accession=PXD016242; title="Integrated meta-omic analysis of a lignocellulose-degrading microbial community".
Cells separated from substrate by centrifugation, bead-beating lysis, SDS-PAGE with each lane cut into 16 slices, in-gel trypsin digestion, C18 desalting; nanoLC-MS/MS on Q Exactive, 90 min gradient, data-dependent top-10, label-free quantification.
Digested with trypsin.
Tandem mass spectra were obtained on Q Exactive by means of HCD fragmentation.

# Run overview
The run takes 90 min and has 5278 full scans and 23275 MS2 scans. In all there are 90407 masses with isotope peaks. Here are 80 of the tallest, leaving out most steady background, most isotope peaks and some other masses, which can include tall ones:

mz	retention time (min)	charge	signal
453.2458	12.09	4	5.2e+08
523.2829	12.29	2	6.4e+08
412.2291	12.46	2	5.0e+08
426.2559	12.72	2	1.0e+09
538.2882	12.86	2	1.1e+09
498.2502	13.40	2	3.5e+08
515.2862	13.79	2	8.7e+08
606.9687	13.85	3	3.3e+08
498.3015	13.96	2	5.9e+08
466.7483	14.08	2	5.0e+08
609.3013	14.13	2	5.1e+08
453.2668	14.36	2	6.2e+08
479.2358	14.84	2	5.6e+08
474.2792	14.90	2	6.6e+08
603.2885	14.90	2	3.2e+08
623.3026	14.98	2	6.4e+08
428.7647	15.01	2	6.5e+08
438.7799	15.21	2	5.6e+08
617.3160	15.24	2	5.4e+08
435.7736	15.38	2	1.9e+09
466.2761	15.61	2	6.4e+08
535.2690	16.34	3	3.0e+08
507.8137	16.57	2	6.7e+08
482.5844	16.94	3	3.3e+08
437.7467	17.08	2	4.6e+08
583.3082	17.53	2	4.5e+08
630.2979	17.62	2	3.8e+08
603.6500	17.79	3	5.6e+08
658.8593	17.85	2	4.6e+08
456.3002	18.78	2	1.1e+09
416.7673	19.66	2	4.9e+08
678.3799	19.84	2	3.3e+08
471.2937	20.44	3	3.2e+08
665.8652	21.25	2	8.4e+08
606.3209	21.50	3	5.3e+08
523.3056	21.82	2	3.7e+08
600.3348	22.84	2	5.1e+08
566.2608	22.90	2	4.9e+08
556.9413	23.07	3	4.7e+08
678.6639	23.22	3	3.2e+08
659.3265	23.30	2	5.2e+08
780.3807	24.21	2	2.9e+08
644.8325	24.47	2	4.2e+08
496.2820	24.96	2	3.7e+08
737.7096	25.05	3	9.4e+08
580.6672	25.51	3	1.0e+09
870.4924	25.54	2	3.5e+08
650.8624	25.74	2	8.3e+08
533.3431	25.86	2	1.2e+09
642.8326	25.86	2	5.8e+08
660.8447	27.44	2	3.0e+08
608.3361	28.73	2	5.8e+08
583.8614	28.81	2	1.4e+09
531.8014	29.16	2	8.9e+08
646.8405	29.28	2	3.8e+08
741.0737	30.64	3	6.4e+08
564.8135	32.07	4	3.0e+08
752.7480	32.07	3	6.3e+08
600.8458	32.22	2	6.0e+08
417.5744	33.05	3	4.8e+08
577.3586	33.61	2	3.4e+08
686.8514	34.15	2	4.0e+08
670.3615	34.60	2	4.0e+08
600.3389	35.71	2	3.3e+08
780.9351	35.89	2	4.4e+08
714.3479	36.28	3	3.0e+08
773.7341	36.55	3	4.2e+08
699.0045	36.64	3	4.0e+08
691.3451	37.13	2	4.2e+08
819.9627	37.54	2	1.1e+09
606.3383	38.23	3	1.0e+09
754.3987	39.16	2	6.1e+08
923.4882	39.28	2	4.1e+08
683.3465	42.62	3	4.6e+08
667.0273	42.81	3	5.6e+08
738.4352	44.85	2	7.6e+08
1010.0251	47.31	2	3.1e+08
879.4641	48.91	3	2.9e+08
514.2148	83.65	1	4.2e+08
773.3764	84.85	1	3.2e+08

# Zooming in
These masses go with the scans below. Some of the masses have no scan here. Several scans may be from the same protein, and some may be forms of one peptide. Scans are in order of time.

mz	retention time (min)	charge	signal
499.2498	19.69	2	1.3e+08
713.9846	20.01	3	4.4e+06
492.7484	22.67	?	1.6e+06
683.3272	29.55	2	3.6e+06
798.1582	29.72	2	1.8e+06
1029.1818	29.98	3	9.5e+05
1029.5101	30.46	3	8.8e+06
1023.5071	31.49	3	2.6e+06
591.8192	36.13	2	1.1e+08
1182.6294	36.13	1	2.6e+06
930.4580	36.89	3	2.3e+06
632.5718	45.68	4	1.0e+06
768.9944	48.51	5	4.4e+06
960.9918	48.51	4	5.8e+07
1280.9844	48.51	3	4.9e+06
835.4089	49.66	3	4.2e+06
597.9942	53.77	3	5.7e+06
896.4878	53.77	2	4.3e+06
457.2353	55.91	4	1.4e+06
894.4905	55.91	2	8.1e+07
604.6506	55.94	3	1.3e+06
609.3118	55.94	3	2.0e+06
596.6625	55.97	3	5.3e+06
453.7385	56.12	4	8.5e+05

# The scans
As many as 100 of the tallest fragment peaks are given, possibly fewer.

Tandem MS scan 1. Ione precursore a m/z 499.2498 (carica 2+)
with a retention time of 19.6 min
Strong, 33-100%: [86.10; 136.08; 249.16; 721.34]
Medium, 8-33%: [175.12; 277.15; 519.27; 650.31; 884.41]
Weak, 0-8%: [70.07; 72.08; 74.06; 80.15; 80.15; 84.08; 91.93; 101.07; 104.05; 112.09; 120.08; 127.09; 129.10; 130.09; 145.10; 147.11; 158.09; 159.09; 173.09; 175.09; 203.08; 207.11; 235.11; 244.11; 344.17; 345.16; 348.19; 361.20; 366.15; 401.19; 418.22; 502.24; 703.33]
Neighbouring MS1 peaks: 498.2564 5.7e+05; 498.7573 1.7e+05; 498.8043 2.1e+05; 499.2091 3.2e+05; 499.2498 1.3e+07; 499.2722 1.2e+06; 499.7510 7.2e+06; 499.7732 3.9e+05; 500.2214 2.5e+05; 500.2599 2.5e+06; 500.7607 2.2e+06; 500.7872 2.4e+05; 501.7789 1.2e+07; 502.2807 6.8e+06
Best match: IYAMTGWR
Confidence: high
Protein: Aminotransferase (COPRO5265_1194, B5Y9Q5, Coprothermobacter proteolyticus)
Annotation: T immonium = 74.06, L/I immonium = 86.10, M immonium = 104.05, R-NH3 immonium = 112.09, Y immonium = 136.08, y1-NH3 = 158.09, W immonium = 159.09, internal-AM-CO = 175.09, y1 = 175.12, internal-AM = 203.08, internal-YA-CO = 207.11, internal-YA = 235.11, internal-GW = 244.11, a2 = 249.16, b2 = 277.15, y2-NH3 = 344.17, internal-TGW = 345.16, b3 = 348.19, y2 = 361.20, internal-YAM = 366.15, y3-NH3 = 401.19, y3 = 418.22, y4-NH3 = 502.24, y4 = 519.27, y5 = 650.31, y6-H2O = 703.33, y6 = 721.34, y7 = 884.41

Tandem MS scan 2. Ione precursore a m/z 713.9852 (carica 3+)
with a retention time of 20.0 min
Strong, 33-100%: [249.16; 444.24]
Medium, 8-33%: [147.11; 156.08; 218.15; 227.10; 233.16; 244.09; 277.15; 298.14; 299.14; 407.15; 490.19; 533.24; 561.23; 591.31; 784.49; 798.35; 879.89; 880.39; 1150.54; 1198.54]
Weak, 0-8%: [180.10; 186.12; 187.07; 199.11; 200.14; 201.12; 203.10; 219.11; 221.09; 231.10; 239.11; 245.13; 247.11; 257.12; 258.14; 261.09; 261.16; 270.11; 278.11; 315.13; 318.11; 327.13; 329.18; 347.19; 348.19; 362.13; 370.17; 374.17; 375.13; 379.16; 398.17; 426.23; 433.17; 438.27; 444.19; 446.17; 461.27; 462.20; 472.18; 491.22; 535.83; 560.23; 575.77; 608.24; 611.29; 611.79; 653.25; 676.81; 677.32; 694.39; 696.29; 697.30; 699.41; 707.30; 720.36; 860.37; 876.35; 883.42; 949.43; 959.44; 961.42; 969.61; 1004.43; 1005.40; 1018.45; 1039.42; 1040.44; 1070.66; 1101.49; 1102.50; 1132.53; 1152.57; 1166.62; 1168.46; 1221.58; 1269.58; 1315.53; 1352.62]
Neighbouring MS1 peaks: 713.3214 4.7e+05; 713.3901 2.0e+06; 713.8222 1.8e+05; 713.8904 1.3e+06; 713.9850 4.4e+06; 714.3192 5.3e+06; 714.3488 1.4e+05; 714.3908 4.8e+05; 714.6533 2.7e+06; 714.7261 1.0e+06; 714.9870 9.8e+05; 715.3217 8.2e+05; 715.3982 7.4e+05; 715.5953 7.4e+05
Best match: IYYNGEMAPSMYEFPEAK
Confidence: high
Protein: Aminotransferase (COPRO5265_1194, B5Y9Q5, Coprothermobacter proteolyticus)
Annotation: y1 = 147.11, y2-H2O = 200.14, y2-NH3 = 201.12, y2 = 218.15, a2 = 249.16, b2 = 277.15, internal-PEA = 298.14, internal-GEM = 318.11, y3-H2O = 329.18, y3 = 347.19, internal-EFP = 374.17, y4-H2O = 426.23, y4 = 444.24, y5 = 591.31, internal-PSMYE = 608.24, y6 = 720.36, y7 = 883.42, y9 = 1101.49, y10 = 1198.54, y11 = 1269.58

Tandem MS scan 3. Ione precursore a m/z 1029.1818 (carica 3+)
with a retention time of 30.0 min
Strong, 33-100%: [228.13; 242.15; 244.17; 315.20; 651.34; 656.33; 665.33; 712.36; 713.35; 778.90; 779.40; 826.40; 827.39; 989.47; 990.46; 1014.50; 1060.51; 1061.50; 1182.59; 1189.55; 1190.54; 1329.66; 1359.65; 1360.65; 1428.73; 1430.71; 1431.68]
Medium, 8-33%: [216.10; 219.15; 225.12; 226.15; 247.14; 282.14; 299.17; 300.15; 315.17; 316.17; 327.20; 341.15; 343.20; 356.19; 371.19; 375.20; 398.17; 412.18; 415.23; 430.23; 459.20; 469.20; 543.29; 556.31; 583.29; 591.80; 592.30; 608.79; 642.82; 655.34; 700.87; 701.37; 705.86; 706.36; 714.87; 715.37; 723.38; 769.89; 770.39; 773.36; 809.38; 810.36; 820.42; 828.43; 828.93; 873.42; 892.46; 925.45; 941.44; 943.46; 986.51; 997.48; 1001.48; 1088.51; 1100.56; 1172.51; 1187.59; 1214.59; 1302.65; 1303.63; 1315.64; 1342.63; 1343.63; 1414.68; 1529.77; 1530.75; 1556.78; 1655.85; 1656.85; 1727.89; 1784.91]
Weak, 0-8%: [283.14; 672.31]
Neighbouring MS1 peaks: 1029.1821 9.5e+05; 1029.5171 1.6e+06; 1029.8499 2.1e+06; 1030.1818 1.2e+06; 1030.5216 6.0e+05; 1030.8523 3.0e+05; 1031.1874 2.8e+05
Best match: LQTNVYSHAPAFVQVAGIEAYNGPQDAPK
Confidence: high
Protein: Aminotransferase (COPRO5265_1194, B5Y9Q5, Coprothermobacter proteolyticus)
Annotation: internal-TN = 216.10, internal-FV-CO = 219.15, b2-NH3 = 225.12, y2-H2O = 226.15, internal-VQ = 228.13, b2 = 242.15, y2 = 244.17, internal-FV = 247.14, internal-GIE-H2O = 282.14, internal-GPQ = 283.14, internal-QVA = 299.17, internal-GIE = 300.15, internal-TNV = 315.17, y3 = 315.20, internal-PAF = 316.17, internal-VQV = 327.20, internal-PQD = 341.15, b3 = 343.20, internal-QVAG = 356.19, internal-AGIE = 371.19, internal-FVQ = 375.20, internal-GPQD = 398.17, internal-PQDA = 412.18, internal-PAFV = 415.23, y4 = 430.23, internal-YSHA = 459.20, internal-PAFVQ = 543.29, b5 = 556.31, b11^2+ = 591.80, b11^2+ isotope = 592.30, y6 = 655.34, b12-H2O^2+ = 656.33, b12^2+ = 665.33, b13-H2O^2+ = 705.86, b13-H2O^2+ isotope = 706.36, y7 = 712.36, b13^2+ = 714.87, b13^2+ isotope = 715.37, b14-H2O^2+ = 769.89, b14-NH3^2+ = 770.39, b14^2+ = 778.90, b14^2+ isotope = 779.40, y8-NH3 = 809.38, y8 = 826.40, b15^2+ = 828.43, b15^2+ isotope = 828.93, b17^2+ = 892.46, b8-H2O = 925.45, b8 = 943.46, a9 = 986.51, y9 = 989.47, b9-NH3 = 997.48, b9 = 1014.50, y10 = 1060.51, y11-NH3 = 1172.51, b11 = 1182.59, b22^2+ = 1187.59, y11 = 1189.55, b12 = 1329.66, y13-NH3 = 1342.63, y13-NH3 isotope = 1343.63, y13 = 1359.65, b13 = 1428.73, y15 = 1529.77, b14 = 1556.78, b15 = 1655.85, b15 isotope = 1656.85

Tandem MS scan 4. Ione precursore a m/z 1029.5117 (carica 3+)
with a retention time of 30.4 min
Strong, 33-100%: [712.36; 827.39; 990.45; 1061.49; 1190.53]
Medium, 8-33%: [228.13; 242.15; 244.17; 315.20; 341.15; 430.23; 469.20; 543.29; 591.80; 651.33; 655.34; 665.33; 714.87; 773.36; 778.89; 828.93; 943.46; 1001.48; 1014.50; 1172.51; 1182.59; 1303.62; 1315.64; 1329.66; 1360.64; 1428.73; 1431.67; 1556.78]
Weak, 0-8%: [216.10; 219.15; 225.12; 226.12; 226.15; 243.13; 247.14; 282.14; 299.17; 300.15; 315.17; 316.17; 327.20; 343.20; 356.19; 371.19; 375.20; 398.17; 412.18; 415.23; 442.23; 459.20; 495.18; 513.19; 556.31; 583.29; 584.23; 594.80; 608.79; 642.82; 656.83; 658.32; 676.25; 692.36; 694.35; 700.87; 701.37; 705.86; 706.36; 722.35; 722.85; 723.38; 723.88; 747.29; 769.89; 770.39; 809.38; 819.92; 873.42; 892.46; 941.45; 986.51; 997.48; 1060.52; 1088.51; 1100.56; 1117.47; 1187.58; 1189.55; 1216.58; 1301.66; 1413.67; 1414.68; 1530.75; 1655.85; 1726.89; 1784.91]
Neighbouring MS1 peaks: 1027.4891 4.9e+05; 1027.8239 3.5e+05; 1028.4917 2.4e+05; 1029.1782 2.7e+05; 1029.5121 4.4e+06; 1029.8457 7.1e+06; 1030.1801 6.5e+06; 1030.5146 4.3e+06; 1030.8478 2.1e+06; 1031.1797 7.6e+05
Relative to scan 3, the neutral mass is about 0.99 Da heavier. Recurring here: that scan's b14^2+, b15, b17^2+, y2, y3, y4, y6 and y7. Shifted by that mass: scan 3's y8 to 827.39, y9 to 990.45, y10 to 1061.49, y11 to 1190.53, y13 to 1360.64.
Best match: LQTNVYSHAPAFVQVAGIEAYN[Deamidated]GPQDAPK
Confidence: high
Protein: Aminotransferase (COPRO5265_1194, B5Y9Q5, Coprothermobacter proteolyticus)
Annotation: internal-TN = 216.10, internal-FV-CO = 219.15, b2-NH3 = 225.12, internal-PQ = 226.12, y2-H2O = 226.15, internal-VQ = 228.13, b2 = 242.15, internal-IE = 243.13, y2 = 244.17, internal-FV = 247.14, internal-GIE-H2O = 282.14, internal-QVA = 299.17, internal-GIE = 300.15, internal-TNV = 315.17, y3 = 315.20, internal-PAF = 316.17, internal-VQV = 327.20, internal-PQD = 341.15, b3 = 343.20, internal-QVAG = 356.19, internal-AGIE = 371.19, internal-FVQ = 375.20, internal-N[Deamidated]GPQ = 398.17, internal-PQDA = 412.18, internal-PAFV = 415.23, y4 = 430.23, internal-YSHA = 459.20, internal-PAFVQ = 543.29, b5 = 556.31, b11^2+ = 591.80, y6 = 655.34, b12^2+ = 665.33, y7-H2O = 694.35, b13-H2O^2+ = 705.86, b13-NH3^2+ = 706.36, y7 = 712.36, b13^2+ = 714.87, b14-H2O^2+ = 769.89, b14-NH3^2+ = 770.39, b14^2+ = 778.89, y8-H2O = 809.38, b15-NH3^2+ = 819.92, y8 = 827.39, b17^2+ = 892.46, b8 = 943.46, a9 = 986.51, y9 = 990.45, b9 = 1014.50, y10 = 1061.49, y11-H2O = 1172.51, b11 = 1182.59, y11 = 1190.53, a12 = 1301.66, y12 = 1303.62, y25^2+ = 1315.64, b12 = 1329.66, y13 = 1360.64, y14-H2O = 1413.67, y27-NH3^2+ = 1414.68, b13 = 1428.73, y14 = 1431.67, y15 = 1530.75, b14 = 1556.78, b15 = 1655.85, b16 = 1726.89

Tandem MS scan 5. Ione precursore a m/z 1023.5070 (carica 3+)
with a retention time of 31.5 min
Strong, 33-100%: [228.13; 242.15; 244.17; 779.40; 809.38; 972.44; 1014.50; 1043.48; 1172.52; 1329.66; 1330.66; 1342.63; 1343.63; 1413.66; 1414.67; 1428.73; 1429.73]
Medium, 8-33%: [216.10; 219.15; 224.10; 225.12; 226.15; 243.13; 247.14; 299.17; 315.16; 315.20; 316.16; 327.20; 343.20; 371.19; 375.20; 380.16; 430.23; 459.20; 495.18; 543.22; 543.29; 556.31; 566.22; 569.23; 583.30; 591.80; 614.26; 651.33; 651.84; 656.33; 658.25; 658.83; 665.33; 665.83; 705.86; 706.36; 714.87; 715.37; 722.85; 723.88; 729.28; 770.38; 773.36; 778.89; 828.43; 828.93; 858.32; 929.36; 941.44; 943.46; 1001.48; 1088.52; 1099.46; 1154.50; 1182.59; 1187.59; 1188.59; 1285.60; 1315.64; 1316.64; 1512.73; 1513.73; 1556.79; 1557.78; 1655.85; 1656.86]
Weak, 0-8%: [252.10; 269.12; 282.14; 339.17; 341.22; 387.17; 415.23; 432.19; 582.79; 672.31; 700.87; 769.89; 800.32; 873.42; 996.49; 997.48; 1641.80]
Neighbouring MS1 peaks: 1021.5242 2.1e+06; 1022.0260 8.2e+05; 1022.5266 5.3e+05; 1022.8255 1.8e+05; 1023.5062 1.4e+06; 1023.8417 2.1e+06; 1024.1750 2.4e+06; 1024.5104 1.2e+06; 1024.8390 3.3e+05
Compared with scan 3, the neutral mass is about 17.02 Da lighter. The peaks in common include that scan's b13^2+, b14, b14^2+, b15, b15^2+, y2, y3 and y4. Shifted by that mass: scan 3's y8 to 809.38, y9 to 972.44, y10 to 1043.48, y11 to 1172.52, y13 to 1342.63.
Best match: LQTNVYSHAPAFVQVAGIEAYN[Ammonia-loss]GPQDAPK
Confidence: low
Alternatives: LQTNVYSHAPAFVQVAGIEAYNGPQ[Ammonia-loss]DAPK - very low
The doubt is over which residue is modified.
Protein: Aminotransferase (COPRO5265_1194, B5Y9Q5, Coprothermobacter proteolyticus), if the peptide is right
Annotation under the best match: internal-TN = 216.10, internal-FV-CO = 219.15, b2-NH3 = 225.12, y2-H2O = 226.15, internal-VQ = 228.13, b2 = 242.15, internal-IE = 243.13, y2 = 244.17, internal-FV = 247.14, internal-N[Ammonia-loss]GP = 252.10, internal-QVA = 299.17, internal-TNV = 315.16, y3 = 315.20, internal-PAF = 316.16, internal-VQV = 327.20, internal-VAGI = 341.22, b3 = 343.20, internal-AGIE = 371.19, internal-FVQ = 375.20, internal-N[Ammonia-loss]GPQ = 380.16, internal-PAFV = 415.23, y4 = 430.23, internal-YSHA = 459.20, internal-PAFVQ = 543.29, b5 = 556.31, b11-H2O^2+ = 582.79, b11-H2O^2+ isotope = 583.30, b11^2+ = 591.80, b12-H2O^2+ = 656.33, b12^2+ = 665.33, b12^2+ isotope = 665.83, b13-H2O^2+ = 705.86, b13-NH3^2+ = 706.36, b13^2+ = 714.87, b13^2+ isotope = 715.37, b14-H2O^2+ = 769.89, b14-NH3^2+ = 770.38, b14^2+ = 778.89, b14^2+ isotope = 779.40, y8 = 809.38, b15^2+ = 828.43, b15^2+ isotope = 828.93, b8 = 943.46, y9 = 972.44, b9-H2O = 996.49, b9 = 1014.50, y10 = 1043.48, y11 = 1172.52, b11 = 1182.59, y12 = 1285.60, b12 = 1329.66, b12 isotope = 1330.66, y13 = 1342.63, y13 isotope = 1343.63, y14 = 1413.66, y14 isotope = 1414.67, b13 = 1428.73, b13 isotope = 1429.73, y15 = 1512.73, y15 isotope = 1513.73, b14 = 1556.79, b14 isotope = 1557.78, b15 = 1655.85, b15 isotope = 1656.86

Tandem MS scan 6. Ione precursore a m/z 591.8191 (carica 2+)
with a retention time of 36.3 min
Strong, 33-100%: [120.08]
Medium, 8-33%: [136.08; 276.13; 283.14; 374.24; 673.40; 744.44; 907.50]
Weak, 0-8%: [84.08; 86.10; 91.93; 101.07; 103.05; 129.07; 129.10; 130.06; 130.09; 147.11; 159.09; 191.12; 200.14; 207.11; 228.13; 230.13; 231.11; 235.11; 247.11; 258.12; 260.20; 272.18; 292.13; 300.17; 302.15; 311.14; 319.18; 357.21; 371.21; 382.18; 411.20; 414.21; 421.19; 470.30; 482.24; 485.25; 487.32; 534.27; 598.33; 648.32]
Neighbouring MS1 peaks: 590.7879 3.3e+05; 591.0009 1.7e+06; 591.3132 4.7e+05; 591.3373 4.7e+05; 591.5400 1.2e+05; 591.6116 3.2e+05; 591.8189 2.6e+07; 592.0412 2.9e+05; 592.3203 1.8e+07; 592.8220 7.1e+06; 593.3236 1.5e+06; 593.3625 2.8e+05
Best match: GAFYAWLNIK
Confidence: high
Protein: Aminotransferase (COPRO5265_1194, B5Y9Q5, Coprothermobacter proteolyticus)
Annotation: K-NH3 immonium = 84.08, L/I immonium = 86.10, a2 = 101.07, F immonium = 120.08, b2 = 129.07, y1-H2O = 129.10, y1-NH3 = 130.09, Y immonium = 136.08, y1 = 147.11, W immonium = 159.09, internal-LN-CO = 200.14, internal-YA-CO = 207.11, internal-LN = 228.13, internal-YA = 235.11, b3-H2O = 258.12, y2 = 260.20, internal-WL-CO = 272.18, b3 = 276.13, internal-FY-CO = 283.14, internal-WL = 300.17, internal-FY = 311.14, y3-NH3 = 357.21, internal-AWL = 371.21, y3 = 374.24, internal-AFY = 382.18, internal-WLN = 414.21, b4-H2O = 421.19, y4-NH3 = 470.30, internal-AWLN = 485.25, y4 = 487.32, internal-YAWL = 534.27, y5 = 673.40, y6 = 744.44, y7 = 907.50

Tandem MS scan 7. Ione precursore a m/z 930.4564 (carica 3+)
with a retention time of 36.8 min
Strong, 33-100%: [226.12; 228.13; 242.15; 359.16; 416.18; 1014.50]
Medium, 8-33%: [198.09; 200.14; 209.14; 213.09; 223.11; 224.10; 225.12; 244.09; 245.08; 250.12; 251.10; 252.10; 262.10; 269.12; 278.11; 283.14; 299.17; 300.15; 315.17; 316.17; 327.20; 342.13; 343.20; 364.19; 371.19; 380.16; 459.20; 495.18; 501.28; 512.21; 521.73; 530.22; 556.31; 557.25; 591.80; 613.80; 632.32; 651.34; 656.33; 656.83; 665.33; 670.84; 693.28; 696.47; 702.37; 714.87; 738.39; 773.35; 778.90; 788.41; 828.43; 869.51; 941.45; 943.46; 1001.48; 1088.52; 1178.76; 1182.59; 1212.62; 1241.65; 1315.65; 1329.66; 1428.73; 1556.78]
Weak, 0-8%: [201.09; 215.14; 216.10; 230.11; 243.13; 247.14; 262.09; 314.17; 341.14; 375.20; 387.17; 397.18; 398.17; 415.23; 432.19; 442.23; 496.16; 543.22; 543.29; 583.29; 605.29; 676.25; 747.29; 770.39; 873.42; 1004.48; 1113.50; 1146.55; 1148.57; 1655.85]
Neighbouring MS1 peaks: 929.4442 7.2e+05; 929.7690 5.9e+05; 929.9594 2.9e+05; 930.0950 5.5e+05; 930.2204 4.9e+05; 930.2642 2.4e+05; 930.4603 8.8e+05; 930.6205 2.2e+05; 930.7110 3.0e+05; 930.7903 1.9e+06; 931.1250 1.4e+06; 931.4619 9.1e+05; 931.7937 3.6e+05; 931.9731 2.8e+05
Compared with scan 3, the neutral mass is about 296.18 Da lighter. The peaks in common include that scan's b12, b12^2+, b13, b13^2+, b14, b14^2+, b15 and b15^2+. Shifted by that mass: scan 3's y6 to 359.16 (y3 here), y7 to 416.18 (y4 here), y8 to 530.22 (y5 here), y9 to 693.28 (y6 here).
Best match: LQTNVYSHAPAFVQVAGIEAYNGPQD
Confidence: high
Protein: Aminotransferase (COPRO5265_1194, B5Y9Q5, Coprothermobacter proteolyticus)
Annotation: internal-TN-H2O = 198.09, internal-VQ-CO = 200.14, internal-EA = 201.09, internal-IE-CO = 215.14, internal-TN = 216.10, internal-YS-CO = 223.11, b2-NH3 = 225.12, internal-PQ = 226.12, internal-VQ = 228.13, internal-QT = 230.11, b2 = 242.15, internal-IE = 243.13, y2-H2O = 244.09, y2-NH3 = 245.08, internal-FV = 247.14, internal-YN-CO = 250.12, internal-YS = 251.10, y2 = 262.10, internal-NGP = 269.12, internal-YN = 278.11, internal-GPQ = 283.14, internal-QVA = 299.17, internal-GIE = 300.15, internal-IEA = 314.17, internal-TNV = 315.17, internal-PAF = 316.17, internal-VQV = 327.20, y3-H2O = 341.14, y3-NH3 = 342.13, b3 = 343.20, y3 = 359.16, internal-AGIE = 371.19, internal-FVQ = 375.20, internal-NGPQ = 397.18, y4-H2O = 398.17, internal-PAFV = 415.23, y4 = 416.18, internal-YNGP = 432.19, internal-YSHA = 459.20, y5-H2O = 512.21, y5 = 530.22, internal-PAFVQ = 543.29, b5 = 556.31, b11^2+ = 591.80, b12-H2O^2+ = 656.33, b12-H2O^2+ isotope = 656.83, b12^2+ = 665.33, y6-NH3 = 676.25, y6 = 693.28, b13^2+ = 714.87, y7-NH3 = 747.29, b14-NH3^2+ = 770.39, b14^2+ = 778.90, b15^2+ = 828.43, b8 = 943.46, b9 = 1014.50, b11 = 1182.59, b12 = 1329.66, b13 = 1428.73, b14 = 1556.78, b15 = 1655.85

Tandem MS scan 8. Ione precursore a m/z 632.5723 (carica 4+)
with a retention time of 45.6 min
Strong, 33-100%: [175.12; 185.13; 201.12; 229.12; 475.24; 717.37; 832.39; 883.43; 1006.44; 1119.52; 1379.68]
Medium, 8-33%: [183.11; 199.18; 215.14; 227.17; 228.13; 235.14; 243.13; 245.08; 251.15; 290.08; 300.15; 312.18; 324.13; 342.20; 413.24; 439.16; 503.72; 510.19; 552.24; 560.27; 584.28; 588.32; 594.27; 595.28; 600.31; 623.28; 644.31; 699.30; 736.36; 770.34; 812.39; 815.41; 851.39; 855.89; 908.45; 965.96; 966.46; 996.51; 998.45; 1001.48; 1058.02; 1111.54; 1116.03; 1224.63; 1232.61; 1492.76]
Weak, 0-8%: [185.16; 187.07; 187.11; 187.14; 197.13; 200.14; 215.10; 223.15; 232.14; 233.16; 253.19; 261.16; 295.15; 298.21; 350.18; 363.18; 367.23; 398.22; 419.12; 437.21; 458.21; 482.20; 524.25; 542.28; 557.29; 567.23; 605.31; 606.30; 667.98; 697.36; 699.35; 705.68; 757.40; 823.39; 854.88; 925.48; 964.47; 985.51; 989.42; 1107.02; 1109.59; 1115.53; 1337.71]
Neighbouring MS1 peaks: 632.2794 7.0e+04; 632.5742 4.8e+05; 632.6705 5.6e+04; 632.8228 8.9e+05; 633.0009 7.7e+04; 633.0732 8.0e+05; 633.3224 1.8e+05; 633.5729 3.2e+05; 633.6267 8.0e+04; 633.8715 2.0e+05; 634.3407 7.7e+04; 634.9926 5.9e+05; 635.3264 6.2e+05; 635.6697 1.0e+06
Best match: AILDLADGEHLFILC[Propionamide]DELYHR
Confidence: fairly high
Protein: Aminotransferase (COPRO5265_1194, B5Y9Q5, Coprothermobacter proteolyticus)
Annotation: y1 = 175.12, b2 = 185.13, internal-AD = 187.07, internal-IL-CO = 199.18, internal-LD-CO = 201.12, internal-EL-CO = 215.14, internal-HL-CO = 223.15, internal-IL = 227.17, internal-LD = 229.12, internal-LF-CO = 233.16, internal-EL = 243.13, internal-DE = 245.08, internal-HL = 251.15, internal-LF = 261.16, internal-C[Propionamide]D = 290.08, y2-NH3 = 295.15, b3 = 298.21, internal-DLA = 300.15, y2 = 312.18, internal-GEH = 324.13, internal-ILD = 342.20, y5-H2O^2+ = 350.18, internal-HLF = 398.22, b4 = 413.24, internal-C[Propionamide]DE = 419.12, internal-GEHL = 437.21, internal-DGEH = 439.16, y3-NH3 = 458.21, y3 = 475.24, y7^2+ = 503.72, y8^2+ = 560.27, y4 = 588.32, y15^3+ = 644.31, y16^3+ = 667.98, y5-H2O = 699.35, y17^3+ = 705.68, y5 = 717.37, y12^2+ = 815.41, y6 = 832.39, y14^2+ = 908.45, y15^2+ = 965.96, y15^2+ isotope = 966.46, y7-NH3 = 989.42, y16^2+ = 1001.48, y7 = 1006.44, y17^2+ = 1058.02, y18-NH3^2+ = 1107.02, y18^2+ = 1115.53, y8 = 1119.52, y9 = 1232.61, y10 = 1379.68, y11 = 1492.76

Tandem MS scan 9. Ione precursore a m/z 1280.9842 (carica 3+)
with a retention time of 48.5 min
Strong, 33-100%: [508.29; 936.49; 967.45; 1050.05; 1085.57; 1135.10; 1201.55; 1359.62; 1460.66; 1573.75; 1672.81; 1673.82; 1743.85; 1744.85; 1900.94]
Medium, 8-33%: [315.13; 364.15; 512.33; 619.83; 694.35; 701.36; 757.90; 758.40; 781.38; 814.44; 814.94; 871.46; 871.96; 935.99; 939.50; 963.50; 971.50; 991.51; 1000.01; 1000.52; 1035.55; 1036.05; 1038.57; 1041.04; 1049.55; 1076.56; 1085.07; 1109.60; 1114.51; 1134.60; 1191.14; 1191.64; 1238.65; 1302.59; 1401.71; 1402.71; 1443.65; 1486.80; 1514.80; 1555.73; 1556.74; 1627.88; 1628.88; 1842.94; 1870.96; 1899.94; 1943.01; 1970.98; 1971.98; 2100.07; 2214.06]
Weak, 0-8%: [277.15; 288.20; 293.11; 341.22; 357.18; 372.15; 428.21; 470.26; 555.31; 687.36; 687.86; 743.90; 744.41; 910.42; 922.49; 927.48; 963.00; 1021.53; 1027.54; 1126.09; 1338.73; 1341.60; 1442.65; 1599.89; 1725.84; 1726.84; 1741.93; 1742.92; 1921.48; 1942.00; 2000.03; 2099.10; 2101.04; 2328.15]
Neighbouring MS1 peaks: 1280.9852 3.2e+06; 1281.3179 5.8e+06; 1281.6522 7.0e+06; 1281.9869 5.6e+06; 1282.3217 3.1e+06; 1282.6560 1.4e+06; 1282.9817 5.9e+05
Best match: KLNRPSNEVAEYLLNEAGVAVLTGTSFGESGEGYLR
Confidence: high
Protein: Aminotransferase (COPRO5265_1194, B5Y9Q5, Coprothermobacter proteolyticus)
Annotation: internal-YL = 277.15, y2 = 288.20, internal-EY = 293.11, internal-NEA = 315.13, internal-LLN = 341.22, internal-LNE = 357.18, internal-AEY = 364.15, internal-NEAG = 372.15, internal-LNEA = 428.21, b8^2+ = 470.26, y4 = 508.29, b4 = 512.33, b10^2+ = 555.31, b11^2+ = 619.83, y6 = 694.35, b12^2+ = 701.36, b13^2+ = 757.90, b13^2+ isotope = 758.40, y7 = 781.38, b14^2+ = 814.44, b14^2+ isotope = 814.94, b15^2+ = 871.46, b15^2+ isotope = 871.96, y8 = 910.42, b16-NH3^2+ = 927.48, b16^2+ = 935.99, b16^2+ isotope = 936.49, b8 = 939.50, b17-NH3^2+ = 963.00, b17-NH3^2+ isotope = 963.50, y9 = 967.45, b17^2+ = 971.50, b18-NH3^2+ = 991.51, b18^2+ = 1000.01, b18^2+ isotope = 1000.52, b9-NH3 = 1021.53, b9 = 1038.57, b19-NH3^2+ = 1041.04, b19^2+ = 1049.55, b19^2+ isotope = 1050.05, b20-NH3^2+ = 1076.56, b20^2+ = 1085.07, b20^2+ isotope = 1085.57, b10 = 1109.60, y10 = 1114.51, b21-NH3^2+ = 1126.09, b21^2+ = 1134.60, b21^2+ isotope = 1135.10, b22^2+ = 1191.14, b22^2+ isotope = 1191.64, y11 = 1201.55, b11 = 1238.65, y12 = 1302.59, y13-H2O = 1341.60, y13 = 1359.62, b12 = 1401.71, b12 isotope = 1402.71, y14-H2O = 1442.65, y14-H2O isotope = 1443.65, y14 = 1460.66, a13 = 1486.80, b13 = 1514.80, y15-H2O = 1555.73, y15-H2O isotope = 1556.74, y15 = 1573.75, a14 = 1599.89, b14 = 1627.88, b14 isotope = 1628.88, y16 = 1672.81, y16 isotope = 1673.82, y17-H2O = 1725.84, y17-NH3 = 1726.84, b15 = 1741.93, b15 isotope = 1742.92, y17 = 1743.85, y17 isotope = 1744.85, y18 = 1842.94, b16 = 1870.96, y19 = 1899.94, y19 isotope = 1900.94, b17 = 1942.00, b17 isotope = 1943.01, y20 = 1970.98, y20 isotope = 1971.98, y22 = 2214.06

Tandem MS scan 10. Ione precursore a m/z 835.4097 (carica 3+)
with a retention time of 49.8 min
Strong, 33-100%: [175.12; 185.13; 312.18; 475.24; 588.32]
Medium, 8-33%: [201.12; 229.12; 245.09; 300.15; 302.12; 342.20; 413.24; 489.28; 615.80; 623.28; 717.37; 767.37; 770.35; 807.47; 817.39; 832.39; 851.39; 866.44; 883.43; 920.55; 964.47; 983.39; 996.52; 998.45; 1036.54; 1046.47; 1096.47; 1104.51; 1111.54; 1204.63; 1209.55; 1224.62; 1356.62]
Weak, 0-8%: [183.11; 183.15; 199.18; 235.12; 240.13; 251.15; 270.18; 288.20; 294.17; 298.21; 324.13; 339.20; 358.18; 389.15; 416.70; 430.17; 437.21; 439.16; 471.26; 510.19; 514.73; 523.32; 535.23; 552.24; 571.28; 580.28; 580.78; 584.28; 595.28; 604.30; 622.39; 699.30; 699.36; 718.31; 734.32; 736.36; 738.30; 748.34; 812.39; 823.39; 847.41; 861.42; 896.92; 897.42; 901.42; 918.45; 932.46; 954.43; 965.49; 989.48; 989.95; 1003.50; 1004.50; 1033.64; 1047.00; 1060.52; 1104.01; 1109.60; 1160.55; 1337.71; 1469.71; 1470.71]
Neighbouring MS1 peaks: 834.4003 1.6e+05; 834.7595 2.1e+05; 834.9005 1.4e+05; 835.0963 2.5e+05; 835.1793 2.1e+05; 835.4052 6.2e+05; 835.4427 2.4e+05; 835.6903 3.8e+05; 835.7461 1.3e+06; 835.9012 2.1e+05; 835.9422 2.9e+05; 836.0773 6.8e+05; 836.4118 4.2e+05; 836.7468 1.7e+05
Relative to scan 8, the neutral mass is about 23.05 Da lighter. The peaks in common include scan 8's b3, b4, y1, y2, y3, y4, y5 and y6. Moved by the same mass: scan 8's y7 to 983.39, y8 to 1096.47, y9 to 1209.55, y10 to 1356.62, y11 to 1469.71.
Best match: AILDLADGEHLFILC[Trioxidation]DELYHR
Confidence: fairly high
Protein: Aminotransferase (COPRO5265_1194, B5Y9Q5, Coprothermobacter proteolyticus)
Annotation: y1 = 175.12, b2 = 185.13, internal-LD-CO = 201.12, internal-LD = 229.12, internal-HL = 251.15, y2-H2O = 294.17, b3 = 298.21, internal-DLA = 300.15, y2 = 312.18, internal-GEH = 324.13, internal-ILD = 342.20, b4 = 413.24, y6^2+ = 416.70, internal-GEHL = 437.21, internal-DGEH = 439.16, y3 = 475.24, y4 = 588.32, y5-H2O = 699.36, y5 = 717.37, y6 = 832.39, y14^2+ = 896.92, y14^2+ isotope = 897.42, y15^2+ = 954.43, y7 = 983.39, y16^2+ = 989.95, y8 = 1096.47, y18^2+ = 1104.01, y18^2+ isotope = 1104.51, y19^2+ = 1160.55, y9 = 1209.55, y10 = 1356.62, y11 = 1469.71, y11 isotope = 1470.71

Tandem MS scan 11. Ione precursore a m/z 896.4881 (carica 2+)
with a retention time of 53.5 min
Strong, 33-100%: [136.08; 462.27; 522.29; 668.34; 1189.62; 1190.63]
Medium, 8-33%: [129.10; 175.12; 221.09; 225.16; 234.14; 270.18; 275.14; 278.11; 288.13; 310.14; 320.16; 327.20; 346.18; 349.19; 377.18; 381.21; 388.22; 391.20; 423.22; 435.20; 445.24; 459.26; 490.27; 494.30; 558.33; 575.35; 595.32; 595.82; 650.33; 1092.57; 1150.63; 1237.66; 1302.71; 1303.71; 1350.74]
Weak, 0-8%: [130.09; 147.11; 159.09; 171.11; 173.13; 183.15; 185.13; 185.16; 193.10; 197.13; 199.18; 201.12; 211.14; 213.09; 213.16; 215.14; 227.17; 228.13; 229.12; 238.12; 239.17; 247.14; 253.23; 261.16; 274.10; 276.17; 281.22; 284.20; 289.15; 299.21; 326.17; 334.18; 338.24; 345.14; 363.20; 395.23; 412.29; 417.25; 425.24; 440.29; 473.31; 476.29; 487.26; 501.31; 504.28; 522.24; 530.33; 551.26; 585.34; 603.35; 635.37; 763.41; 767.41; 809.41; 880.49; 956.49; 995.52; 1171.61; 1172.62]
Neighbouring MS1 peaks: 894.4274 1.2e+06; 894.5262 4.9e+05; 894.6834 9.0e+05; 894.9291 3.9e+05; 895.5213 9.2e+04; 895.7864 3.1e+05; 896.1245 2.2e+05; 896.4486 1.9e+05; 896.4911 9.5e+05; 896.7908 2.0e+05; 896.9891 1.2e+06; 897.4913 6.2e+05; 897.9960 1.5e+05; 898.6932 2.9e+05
Best match: LGYGVLPPDLVPW[Trp->Kynurenin]FSK
Confidence: fairly high
Protein: Aminotransferase (COPRO5265_1194, B5Y9Q5, Coprothermobacter proteolyticus)
Annotation: y1-H2O = 129.10, y1-NH3 = 130.09, Y immonium = 136.08, y1 = 147.11, W immonium = 159.09, b2 = 171.11, y2 = 234.14, internal-GVL = 270.18, internal-GYG = 278.11, internal-PPD = 310.14, internal-YGV = 320.16, internal-PDL = 326.17, b3 = 334.18, y3-H2O = 363.20, internal-GYGV = 377.18, y3 = 381.21, b4 = 391.20, internal-LPPD = 423.22, internal-PDLV = 425.24, internal-PW[Trp->Kynurenin]F = 435.20, a5 = 462.27, b5 = 490.27, internal-PW[Trp->Kynurenin]FS = 522.24, internal-PPDLV = 522.29, a6 = 575.35, b6-H2O = 585.34, y10^2+ = 595.32, y10^2+ isotope = 595.82, b6 = 603.35, y5-H2O = 650.33, y5 = 668.34, y6 = 767.41, y7 = 880.49, y8 = 995.52, y9 = 1092.57, y10-H2O = 1171.61, y10-H2O isotope = 1172.62, y10 = 1189.62, y10 isotope = 1190.63, y11 = 1302.71, y11 isotope = 1303.71

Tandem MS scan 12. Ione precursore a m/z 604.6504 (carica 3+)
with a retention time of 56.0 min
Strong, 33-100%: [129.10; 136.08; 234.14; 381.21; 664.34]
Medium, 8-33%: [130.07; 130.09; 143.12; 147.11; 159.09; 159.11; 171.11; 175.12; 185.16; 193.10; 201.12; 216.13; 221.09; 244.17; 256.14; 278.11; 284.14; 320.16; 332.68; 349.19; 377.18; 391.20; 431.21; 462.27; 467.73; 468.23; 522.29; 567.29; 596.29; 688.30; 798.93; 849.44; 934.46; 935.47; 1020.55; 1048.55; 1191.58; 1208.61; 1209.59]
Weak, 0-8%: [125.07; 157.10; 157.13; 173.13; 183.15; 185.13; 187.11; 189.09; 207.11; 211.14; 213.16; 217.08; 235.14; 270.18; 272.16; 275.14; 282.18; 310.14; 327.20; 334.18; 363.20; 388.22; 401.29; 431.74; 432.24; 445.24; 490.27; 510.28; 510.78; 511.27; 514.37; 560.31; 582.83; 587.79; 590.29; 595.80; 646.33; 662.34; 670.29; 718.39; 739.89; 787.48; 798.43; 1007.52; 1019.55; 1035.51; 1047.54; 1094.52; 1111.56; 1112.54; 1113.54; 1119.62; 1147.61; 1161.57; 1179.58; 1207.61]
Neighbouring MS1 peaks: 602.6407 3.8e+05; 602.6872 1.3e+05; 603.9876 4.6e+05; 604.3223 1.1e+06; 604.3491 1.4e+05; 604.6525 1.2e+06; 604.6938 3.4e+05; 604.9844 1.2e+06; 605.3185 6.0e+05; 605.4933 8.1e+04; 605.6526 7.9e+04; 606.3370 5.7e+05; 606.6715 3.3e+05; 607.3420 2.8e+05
Relative to scan 11, the neutral mass is about 19.97 Da heavier. Shared peaks include that scan's b2, b3, b4, b5, y1, y2 and y3. Shifted by that mass: that scan's y9 to 1112.54, y10 to 1209.59.
Best match: LGYGVLPPDLVPWFSK plus an aluminium ion in place of three protons (+23.958 Da), site not determined
Confidence: fairly high
Protein: Aminotransferase (COPRO5265_1194, B5Y9Q5, Coprothermobacter proteolyticus)
Annotation: y1-H2O = 129.10, y1-NH3 = 130.09, Y immonium = 136.08, a2 = 143.12, y1 = 147.11, W immonium = 159.09, b2 = 171.11, y2-H2O = 216.13, y2 = 234.14, internal-GVL = 270.18, internal-GYG = 278.11, internal-YGV = 320.16, y5^2+ = 332.68, b3 = 334.18, y3-H2O = 363.20, internal-GYGV = 377.18, y3 = 381.21, b4 = 391.20, internal-PWF = 431.21, a5 = 462.27, b5 = 490.27, y4 = 567.29, y10-H2O^2+ = 596.29, y5-H2O = 646.33, y5 = 664.34, y13^2+ = 739.89, y9-H2O = 1094.52, y9 = 1112.54, y9 isotope = 1113.54, y10-H2O = 1191.58, y10 = 1209.59

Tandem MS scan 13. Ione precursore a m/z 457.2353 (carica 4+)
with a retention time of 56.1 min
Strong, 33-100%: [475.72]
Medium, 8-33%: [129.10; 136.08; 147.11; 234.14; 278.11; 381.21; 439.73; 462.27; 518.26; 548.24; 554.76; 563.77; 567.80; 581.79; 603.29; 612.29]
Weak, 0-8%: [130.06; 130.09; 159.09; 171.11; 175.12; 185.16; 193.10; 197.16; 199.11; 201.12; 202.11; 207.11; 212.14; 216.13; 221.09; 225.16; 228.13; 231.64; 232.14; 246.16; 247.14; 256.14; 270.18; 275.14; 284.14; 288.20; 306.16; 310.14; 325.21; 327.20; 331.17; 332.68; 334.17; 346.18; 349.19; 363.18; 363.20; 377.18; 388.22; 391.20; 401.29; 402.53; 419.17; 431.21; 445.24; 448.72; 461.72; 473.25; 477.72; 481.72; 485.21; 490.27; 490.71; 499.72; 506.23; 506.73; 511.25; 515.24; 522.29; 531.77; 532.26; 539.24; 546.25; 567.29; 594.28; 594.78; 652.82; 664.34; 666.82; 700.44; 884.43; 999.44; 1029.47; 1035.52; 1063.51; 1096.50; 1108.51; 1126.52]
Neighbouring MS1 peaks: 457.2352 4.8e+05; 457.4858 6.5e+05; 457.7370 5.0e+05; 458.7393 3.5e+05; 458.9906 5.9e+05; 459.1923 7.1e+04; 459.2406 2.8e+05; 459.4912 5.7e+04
Compared with scan 12, the neutral mass is about 13.98 Da heavier. Shared peaks include scan 12's b4, b5, y1, y2, y3, y4, y5 and y5^2+. Moved by the same mass: scan 12's y9 to 1126.52.
Best match: LGYGVLPPDLVPWFSK and a calcium ion in place of two protons (+37.947 Da), position not fixed by the fragments
Confidence: fairly high
Protein: Aminotransferase (COPRO5265_1194, B5Y9Q5, Coprothermobacter proteolyticus)
Annotation: y1-H2O = 129.10, y1-NH3 = 130.09, Y immonium = 136.08, y1 = 147.11, W immonium = 159.09, b2 = 171.11, y2-H2O = 216.13, y2 = 234.14, internal-GVL = 270.18, internal-GYG = 278.11, y5^2+ = 332.68, b3 = 334.17, y3-H2O = 363.20, internal-GYGV = 377.18, y3 = 381.21, b4 = 391.20, internal-PWF = 431.21, a5 = 462.27, b5 = 490.27, y8-H2O^2+ = 506.23, y8-NH3^2+ = 506.73, y8^2+ = 515.24, y9-H2O^2+ = 554.76, y9^2+ = 563.77, y4 = 567.29, y10-H2O^2+ = 603.29, y10^2+ = 612.29, y5 = 664.34, y8 = 1029.47, a10 = 1035.52, b10 = 1063.51, y9-H2O = 1108.51, y9 = 1126.52

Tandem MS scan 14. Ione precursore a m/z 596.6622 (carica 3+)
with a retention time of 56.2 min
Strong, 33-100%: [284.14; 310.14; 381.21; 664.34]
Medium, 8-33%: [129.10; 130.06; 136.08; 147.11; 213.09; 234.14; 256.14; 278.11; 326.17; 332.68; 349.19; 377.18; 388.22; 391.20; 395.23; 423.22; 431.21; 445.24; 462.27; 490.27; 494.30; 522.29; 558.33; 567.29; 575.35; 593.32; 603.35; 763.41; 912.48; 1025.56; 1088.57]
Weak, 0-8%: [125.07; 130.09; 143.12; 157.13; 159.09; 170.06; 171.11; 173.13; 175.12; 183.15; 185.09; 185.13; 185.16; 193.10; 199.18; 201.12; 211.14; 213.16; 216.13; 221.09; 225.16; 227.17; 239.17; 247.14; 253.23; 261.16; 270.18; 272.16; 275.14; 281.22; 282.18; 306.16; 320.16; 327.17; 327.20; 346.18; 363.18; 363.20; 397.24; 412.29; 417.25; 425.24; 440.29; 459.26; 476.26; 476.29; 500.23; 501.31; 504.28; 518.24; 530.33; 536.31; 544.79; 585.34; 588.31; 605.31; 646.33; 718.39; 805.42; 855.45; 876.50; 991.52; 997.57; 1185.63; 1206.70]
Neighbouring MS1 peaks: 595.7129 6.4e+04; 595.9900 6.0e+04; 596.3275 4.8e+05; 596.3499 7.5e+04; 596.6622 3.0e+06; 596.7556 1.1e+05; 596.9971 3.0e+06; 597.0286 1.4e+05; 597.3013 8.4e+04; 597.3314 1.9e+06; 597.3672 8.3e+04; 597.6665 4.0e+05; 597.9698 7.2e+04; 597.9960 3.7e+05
Relative to scan 11, this peptide measures about 4.00 Da lighter. Shared peaks include scan 11's b2, b4, b5, b6, y1, y2 and y3. Moved by the same mass: scan 11's y5 to 664.34, y6 to 763.41, y7 to 876.50, y8 to 991.52, y9 to 1088.57.
Best match: LGYGVLPPDLVPWFSK
Confidence: high
Protein: Aminotransferase (COPRO5265_1194, B5Y9Q5, Coprothermobacter proteolyticus)
Annotation: y1-H2O = 129.10, y1-NH3 = 130.09, Y immonium = 136.08, a2 = 143.12, y1 = 147.11, W immonium = 159.09, b2 = 171.11, internal-LP-CO = 183.15, internal-PD-CO = 185.09, internal-VL-CO = 185.16, internal-GY-CO = 193.10, internal-LP = 211.14, internal-PD = 213.09, internal-VL = 213.16, y2-H2O = 216.13, internal-GY = 221.09, y2 = 234.14, internal-PW-CO = 256.14, internal-GVL = 270.18, internal-GYG = 278.11, internal-PW = 284.14, internal-PPD = 310.14, internal-YGV = 320.16, internal-PDL = 326.17, y5^2+ = 332.68, y3-H2O = 363.20, internal-GYGV = 377.18, y3 = 381.21, b4 = 391.20, internal-LPPD = 423.22, internal-PDLV = 425.24, internal-PWF = 431.21, a5 = 462.27, b5 = 490.27, internal-PWFS = 518.24, internal-PPDLV = 522.29, y9^2+ = 544.79, y4 = 567.29, a6 = 575.35, b6-H2O = 585.34, y10^2+ = 593.32, b6 = 603.35, y5-H2O = 646.33, y5 = 664.34, y6 = 763.41, y7 = 876.50, b9 = 912.48, y8 = 991.52, a10 = 997.57, b10 = 1025.56, y9 = 1088.57, y10 = 1185.63

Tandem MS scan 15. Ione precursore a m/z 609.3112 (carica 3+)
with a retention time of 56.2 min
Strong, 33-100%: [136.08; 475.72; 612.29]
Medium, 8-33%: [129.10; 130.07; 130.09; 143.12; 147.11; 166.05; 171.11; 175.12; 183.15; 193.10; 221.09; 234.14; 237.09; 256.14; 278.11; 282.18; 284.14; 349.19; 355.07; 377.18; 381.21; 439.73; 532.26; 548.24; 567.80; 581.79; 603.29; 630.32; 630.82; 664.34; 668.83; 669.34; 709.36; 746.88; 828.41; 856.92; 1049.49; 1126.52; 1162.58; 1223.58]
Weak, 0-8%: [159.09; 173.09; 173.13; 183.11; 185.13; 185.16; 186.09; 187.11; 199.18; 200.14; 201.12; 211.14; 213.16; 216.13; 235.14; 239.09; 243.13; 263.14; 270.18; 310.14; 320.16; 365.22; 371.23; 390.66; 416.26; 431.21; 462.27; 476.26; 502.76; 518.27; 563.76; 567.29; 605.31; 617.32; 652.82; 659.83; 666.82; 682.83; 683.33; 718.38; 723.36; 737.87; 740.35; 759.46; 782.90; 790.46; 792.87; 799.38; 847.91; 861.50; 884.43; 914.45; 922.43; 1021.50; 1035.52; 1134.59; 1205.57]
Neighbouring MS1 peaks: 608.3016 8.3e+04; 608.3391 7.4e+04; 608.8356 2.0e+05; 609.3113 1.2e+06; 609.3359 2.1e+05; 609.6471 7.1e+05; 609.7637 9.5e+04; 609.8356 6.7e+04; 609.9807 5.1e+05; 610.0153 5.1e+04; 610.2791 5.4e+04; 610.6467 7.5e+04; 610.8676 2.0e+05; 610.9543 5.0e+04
The same neutral mass as scan 13, at another charge and at about the same time. Shared peaks include scan 13's y1, y2, y3, y4, y5, y9, y9^2+ and y10^2+.
Best match: LGYGVLPPDLVPWFSK plus a calcium ion in place of two protons (+37.947 Da), site not determined
Confidence: fairly high
Protein: Aminotransferase (COPRO5265_1194, B5Y9Q5, Coprothermobacter proteolyticus)
Annotation: y1-H2O = 129.10, y1-NH3 = 130.09, Y immonium = 136.08, a2 = 143.12, y1 = 147.11, W immonium = 159.09, b2 = 171.11, internal-LP-CO = 183.15, internal-VL-CO = 185.16, internal-GY-CO = 193.10, internal-LP = 211.14, internal-VL = 213.16, y2-H2O = 216.13, internal-GY = 221.09, y2 = 234.14, internal-PW-CO = 256.14, internal-GVL = 270.18, internal-GYG = 278.11, internal-PW = 284.14, internal-YGV = 320.16, internal-GYGV = 377.18, y3 = 381.21, internal-PWF = 431.21, y9^2+ = 563.76, y4 = 567.29, y10-H2O^2+ = 603.29, y10^2+ = 612.29, y11-H2O^2+ = 659.83, y5 = 664.34, y11^2+ = 668.83, y11^2+ isotope = 669.34, y12-H2O^2+ = 709.36, y13-H2O^2+ = 737.87, y13^2+ = 746.88, y14^2+ = 828.41, y15-H2O^2+ = 847.91, y15^2+ = 856.92, y9 = 1126.52, a11 = 1134.59, b11 = 1162.58, y10-H2O = 1205.57, y10 = 1223.58

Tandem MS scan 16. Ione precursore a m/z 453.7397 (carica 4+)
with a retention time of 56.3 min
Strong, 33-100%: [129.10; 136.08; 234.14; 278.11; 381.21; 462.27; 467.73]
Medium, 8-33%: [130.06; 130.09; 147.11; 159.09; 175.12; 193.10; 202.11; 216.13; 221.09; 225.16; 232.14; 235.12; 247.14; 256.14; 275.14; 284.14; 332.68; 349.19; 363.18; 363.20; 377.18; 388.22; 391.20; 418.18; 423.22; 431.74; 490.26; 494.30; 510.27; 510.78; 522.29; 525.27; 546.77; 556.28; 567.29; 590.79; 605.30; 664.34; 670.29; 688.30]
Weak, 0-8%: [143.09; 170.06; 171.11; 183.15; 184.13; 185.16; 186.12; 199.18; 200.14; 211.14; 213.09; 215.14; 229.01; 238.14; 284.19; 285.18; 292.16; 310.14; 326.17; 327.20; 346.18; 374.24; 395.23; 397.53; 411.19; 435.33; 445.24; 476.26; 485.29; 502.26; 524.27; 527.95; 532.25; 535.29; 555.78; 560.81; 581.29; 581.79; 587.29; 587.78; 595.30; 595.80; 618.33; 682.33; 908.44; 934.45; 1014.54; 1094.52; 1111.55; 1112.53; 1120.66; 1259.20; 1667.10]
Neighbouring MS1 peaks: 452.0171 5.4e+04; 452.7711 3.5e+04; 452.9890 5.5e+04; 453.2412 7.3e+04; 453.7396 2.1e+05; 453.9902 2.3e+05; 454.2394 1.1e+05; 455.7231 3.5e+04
The same neutral mass as scan 12, at another charge and at about the same time. Shared peaks include scan 12's b5, y1, y2, y3, y4, y5, y5^2+ and y9.
Best match: LGYGVLPPDLVPWFSK with an aluminium ion in place of three protons (+23.958 Da) (unlocalised)
Confidence: fairly high
Protein: Aminotransferase (COPRO5265_1194, B5Y9Q5, Coprothermobacter proteolyticus)
Annotation: y1-H2O = 129.10, y1-NH3 = 130.09, Y immonium = 136.08, y1 = 147.11, W immonium = 159.09, b2 = 171.11, y2-H2O = 216.13, y2 = 234.14, internal-GYG = 278.11, y5^2+ = 332.68, y3-H2O = 363.20, internal-GYGV = 377.18, y3 = 381.21, b4 = 391.20, a5 = 462.27, b5 = 490.26, y4 = 567.29, y10^2+ = 605.30, y5 = 664.34, y9-H2O = 1094.52, y9 = 1112.53

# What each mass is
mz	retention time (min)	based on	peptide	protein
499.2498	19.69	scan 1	IYAMTGWR	Aminotransferase (B5Y9Q5)
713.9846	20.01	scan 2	IYYNGEMAPSMYEFPEAK	Aminotransferase (B5Y9Q5)
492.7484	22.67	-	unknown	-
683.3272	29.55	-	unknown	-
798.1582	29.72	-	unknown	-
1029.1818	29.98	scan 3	LQTNVYSHAPAFVQVAGIEAYNGPQDAPK	Aminotransferase (B5Y9Q5)
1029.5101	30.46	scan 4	LQTNVYSHAPAFVQVAGIEAYN[Deamidated]GPQDAPK	Aminotransferase (B5Y9Q5)
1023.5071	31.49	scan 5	LQTNVYSHAPAFVQVAGIEAYN[Ammonia-loss]GPQDAPK (uncertain)	Aminotransferase (B5Y9Q5), if the peptide is right
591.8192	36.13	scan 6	GAFYAWLNIK	Aminotransferase (B5Y9Q5)
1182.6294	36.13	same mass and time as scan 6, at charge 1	GAFYAWLNIK	Aminotransferase (B5Y9Q5)
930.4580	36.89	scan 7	LQTNVYSHAPAFVQVAGIEAYNGPQD	Aminotransferase (B5Y9Q5)
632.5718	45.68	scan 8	AILDLADGEHLFILC[Propionamide]DELYHR	Aminotransferase (B5Y9Q5)
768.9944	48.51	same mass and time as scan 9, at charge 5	KLNRPSNEVAEYLLNEAGVAVLTGTSFGESGEGYLR	Aminotransferase (B5Y9Q5)
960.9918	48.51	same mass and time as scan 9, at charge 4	KLNRPSNEVAEYLLNEAGVAVLTGTSFGESGEGYLR	Aminotransferase (B5Y9Q5)
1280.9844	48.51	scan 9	KLNRPSNEVAEYLLNEAGVAVLTGTSFGESGEGYLR	Aminotransferase (B5Y9Q5)
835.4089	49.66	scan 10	AILDLADGEHLFILC[Trioxidation]DELYHR	Aminotransferase (B5Y9Q5)
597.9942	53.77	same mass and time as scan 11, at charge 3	LGYGVLPPDLVPW[Trp->Kynurenin]FSK	Aminotransferase (B5Y9Q5)
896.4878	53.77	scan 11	LGYGVLPPDLVPW[Trp->Kynurenin]FSK	Aminotransferase (B5Y9Q5)
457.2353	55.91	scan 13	LGYGVLPPDLVPWFSK and a calcium ion in place of two protons (+37.947 Da), position not fixed by the fragments	Aminotransferase (B5Y9Q5)
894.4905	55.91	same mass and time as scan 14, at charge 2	LGYGVLPPDLVPWFSK	Aminotransferase (B5Y9Q5)
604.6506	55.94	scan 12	LGYGVLPPDLVPWFSK with an aluminium ion in place of three protons (+23.958 Da); the site is not settled	Aminotransferase (B5Y9Q5)
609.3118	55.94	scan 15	LGYGVLPPDLVPWFSK with a calcium ion in place of two protons (+37.947 Da); the site is not settled	Aminotransferase (B5Y9Q5)
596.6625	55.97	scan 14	LGYGVLPPDLVPWFSK	Aminotransferase (B5Y9Q5)
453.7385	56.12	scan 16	LGYGVLPPDLVPWFSK, carrying an aluminium ion in place of three protons (+23.958 Da) at an undetermined site	Aminotransferase (B5Y9Q5)

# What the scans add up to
- Scans 1, 2, 3, 4, 6, 7, 8, 9, 10, 11, 12, 13, 14, 15 and 16: 8 peptides of Aminotransferase (COPRO5265_1194, B5Y9Q5, Coprothermobacter proteolyticus). These scans cover residues 188-226, 238-290 and 320-365 of its 391 residues. Scan 5 may belong here too.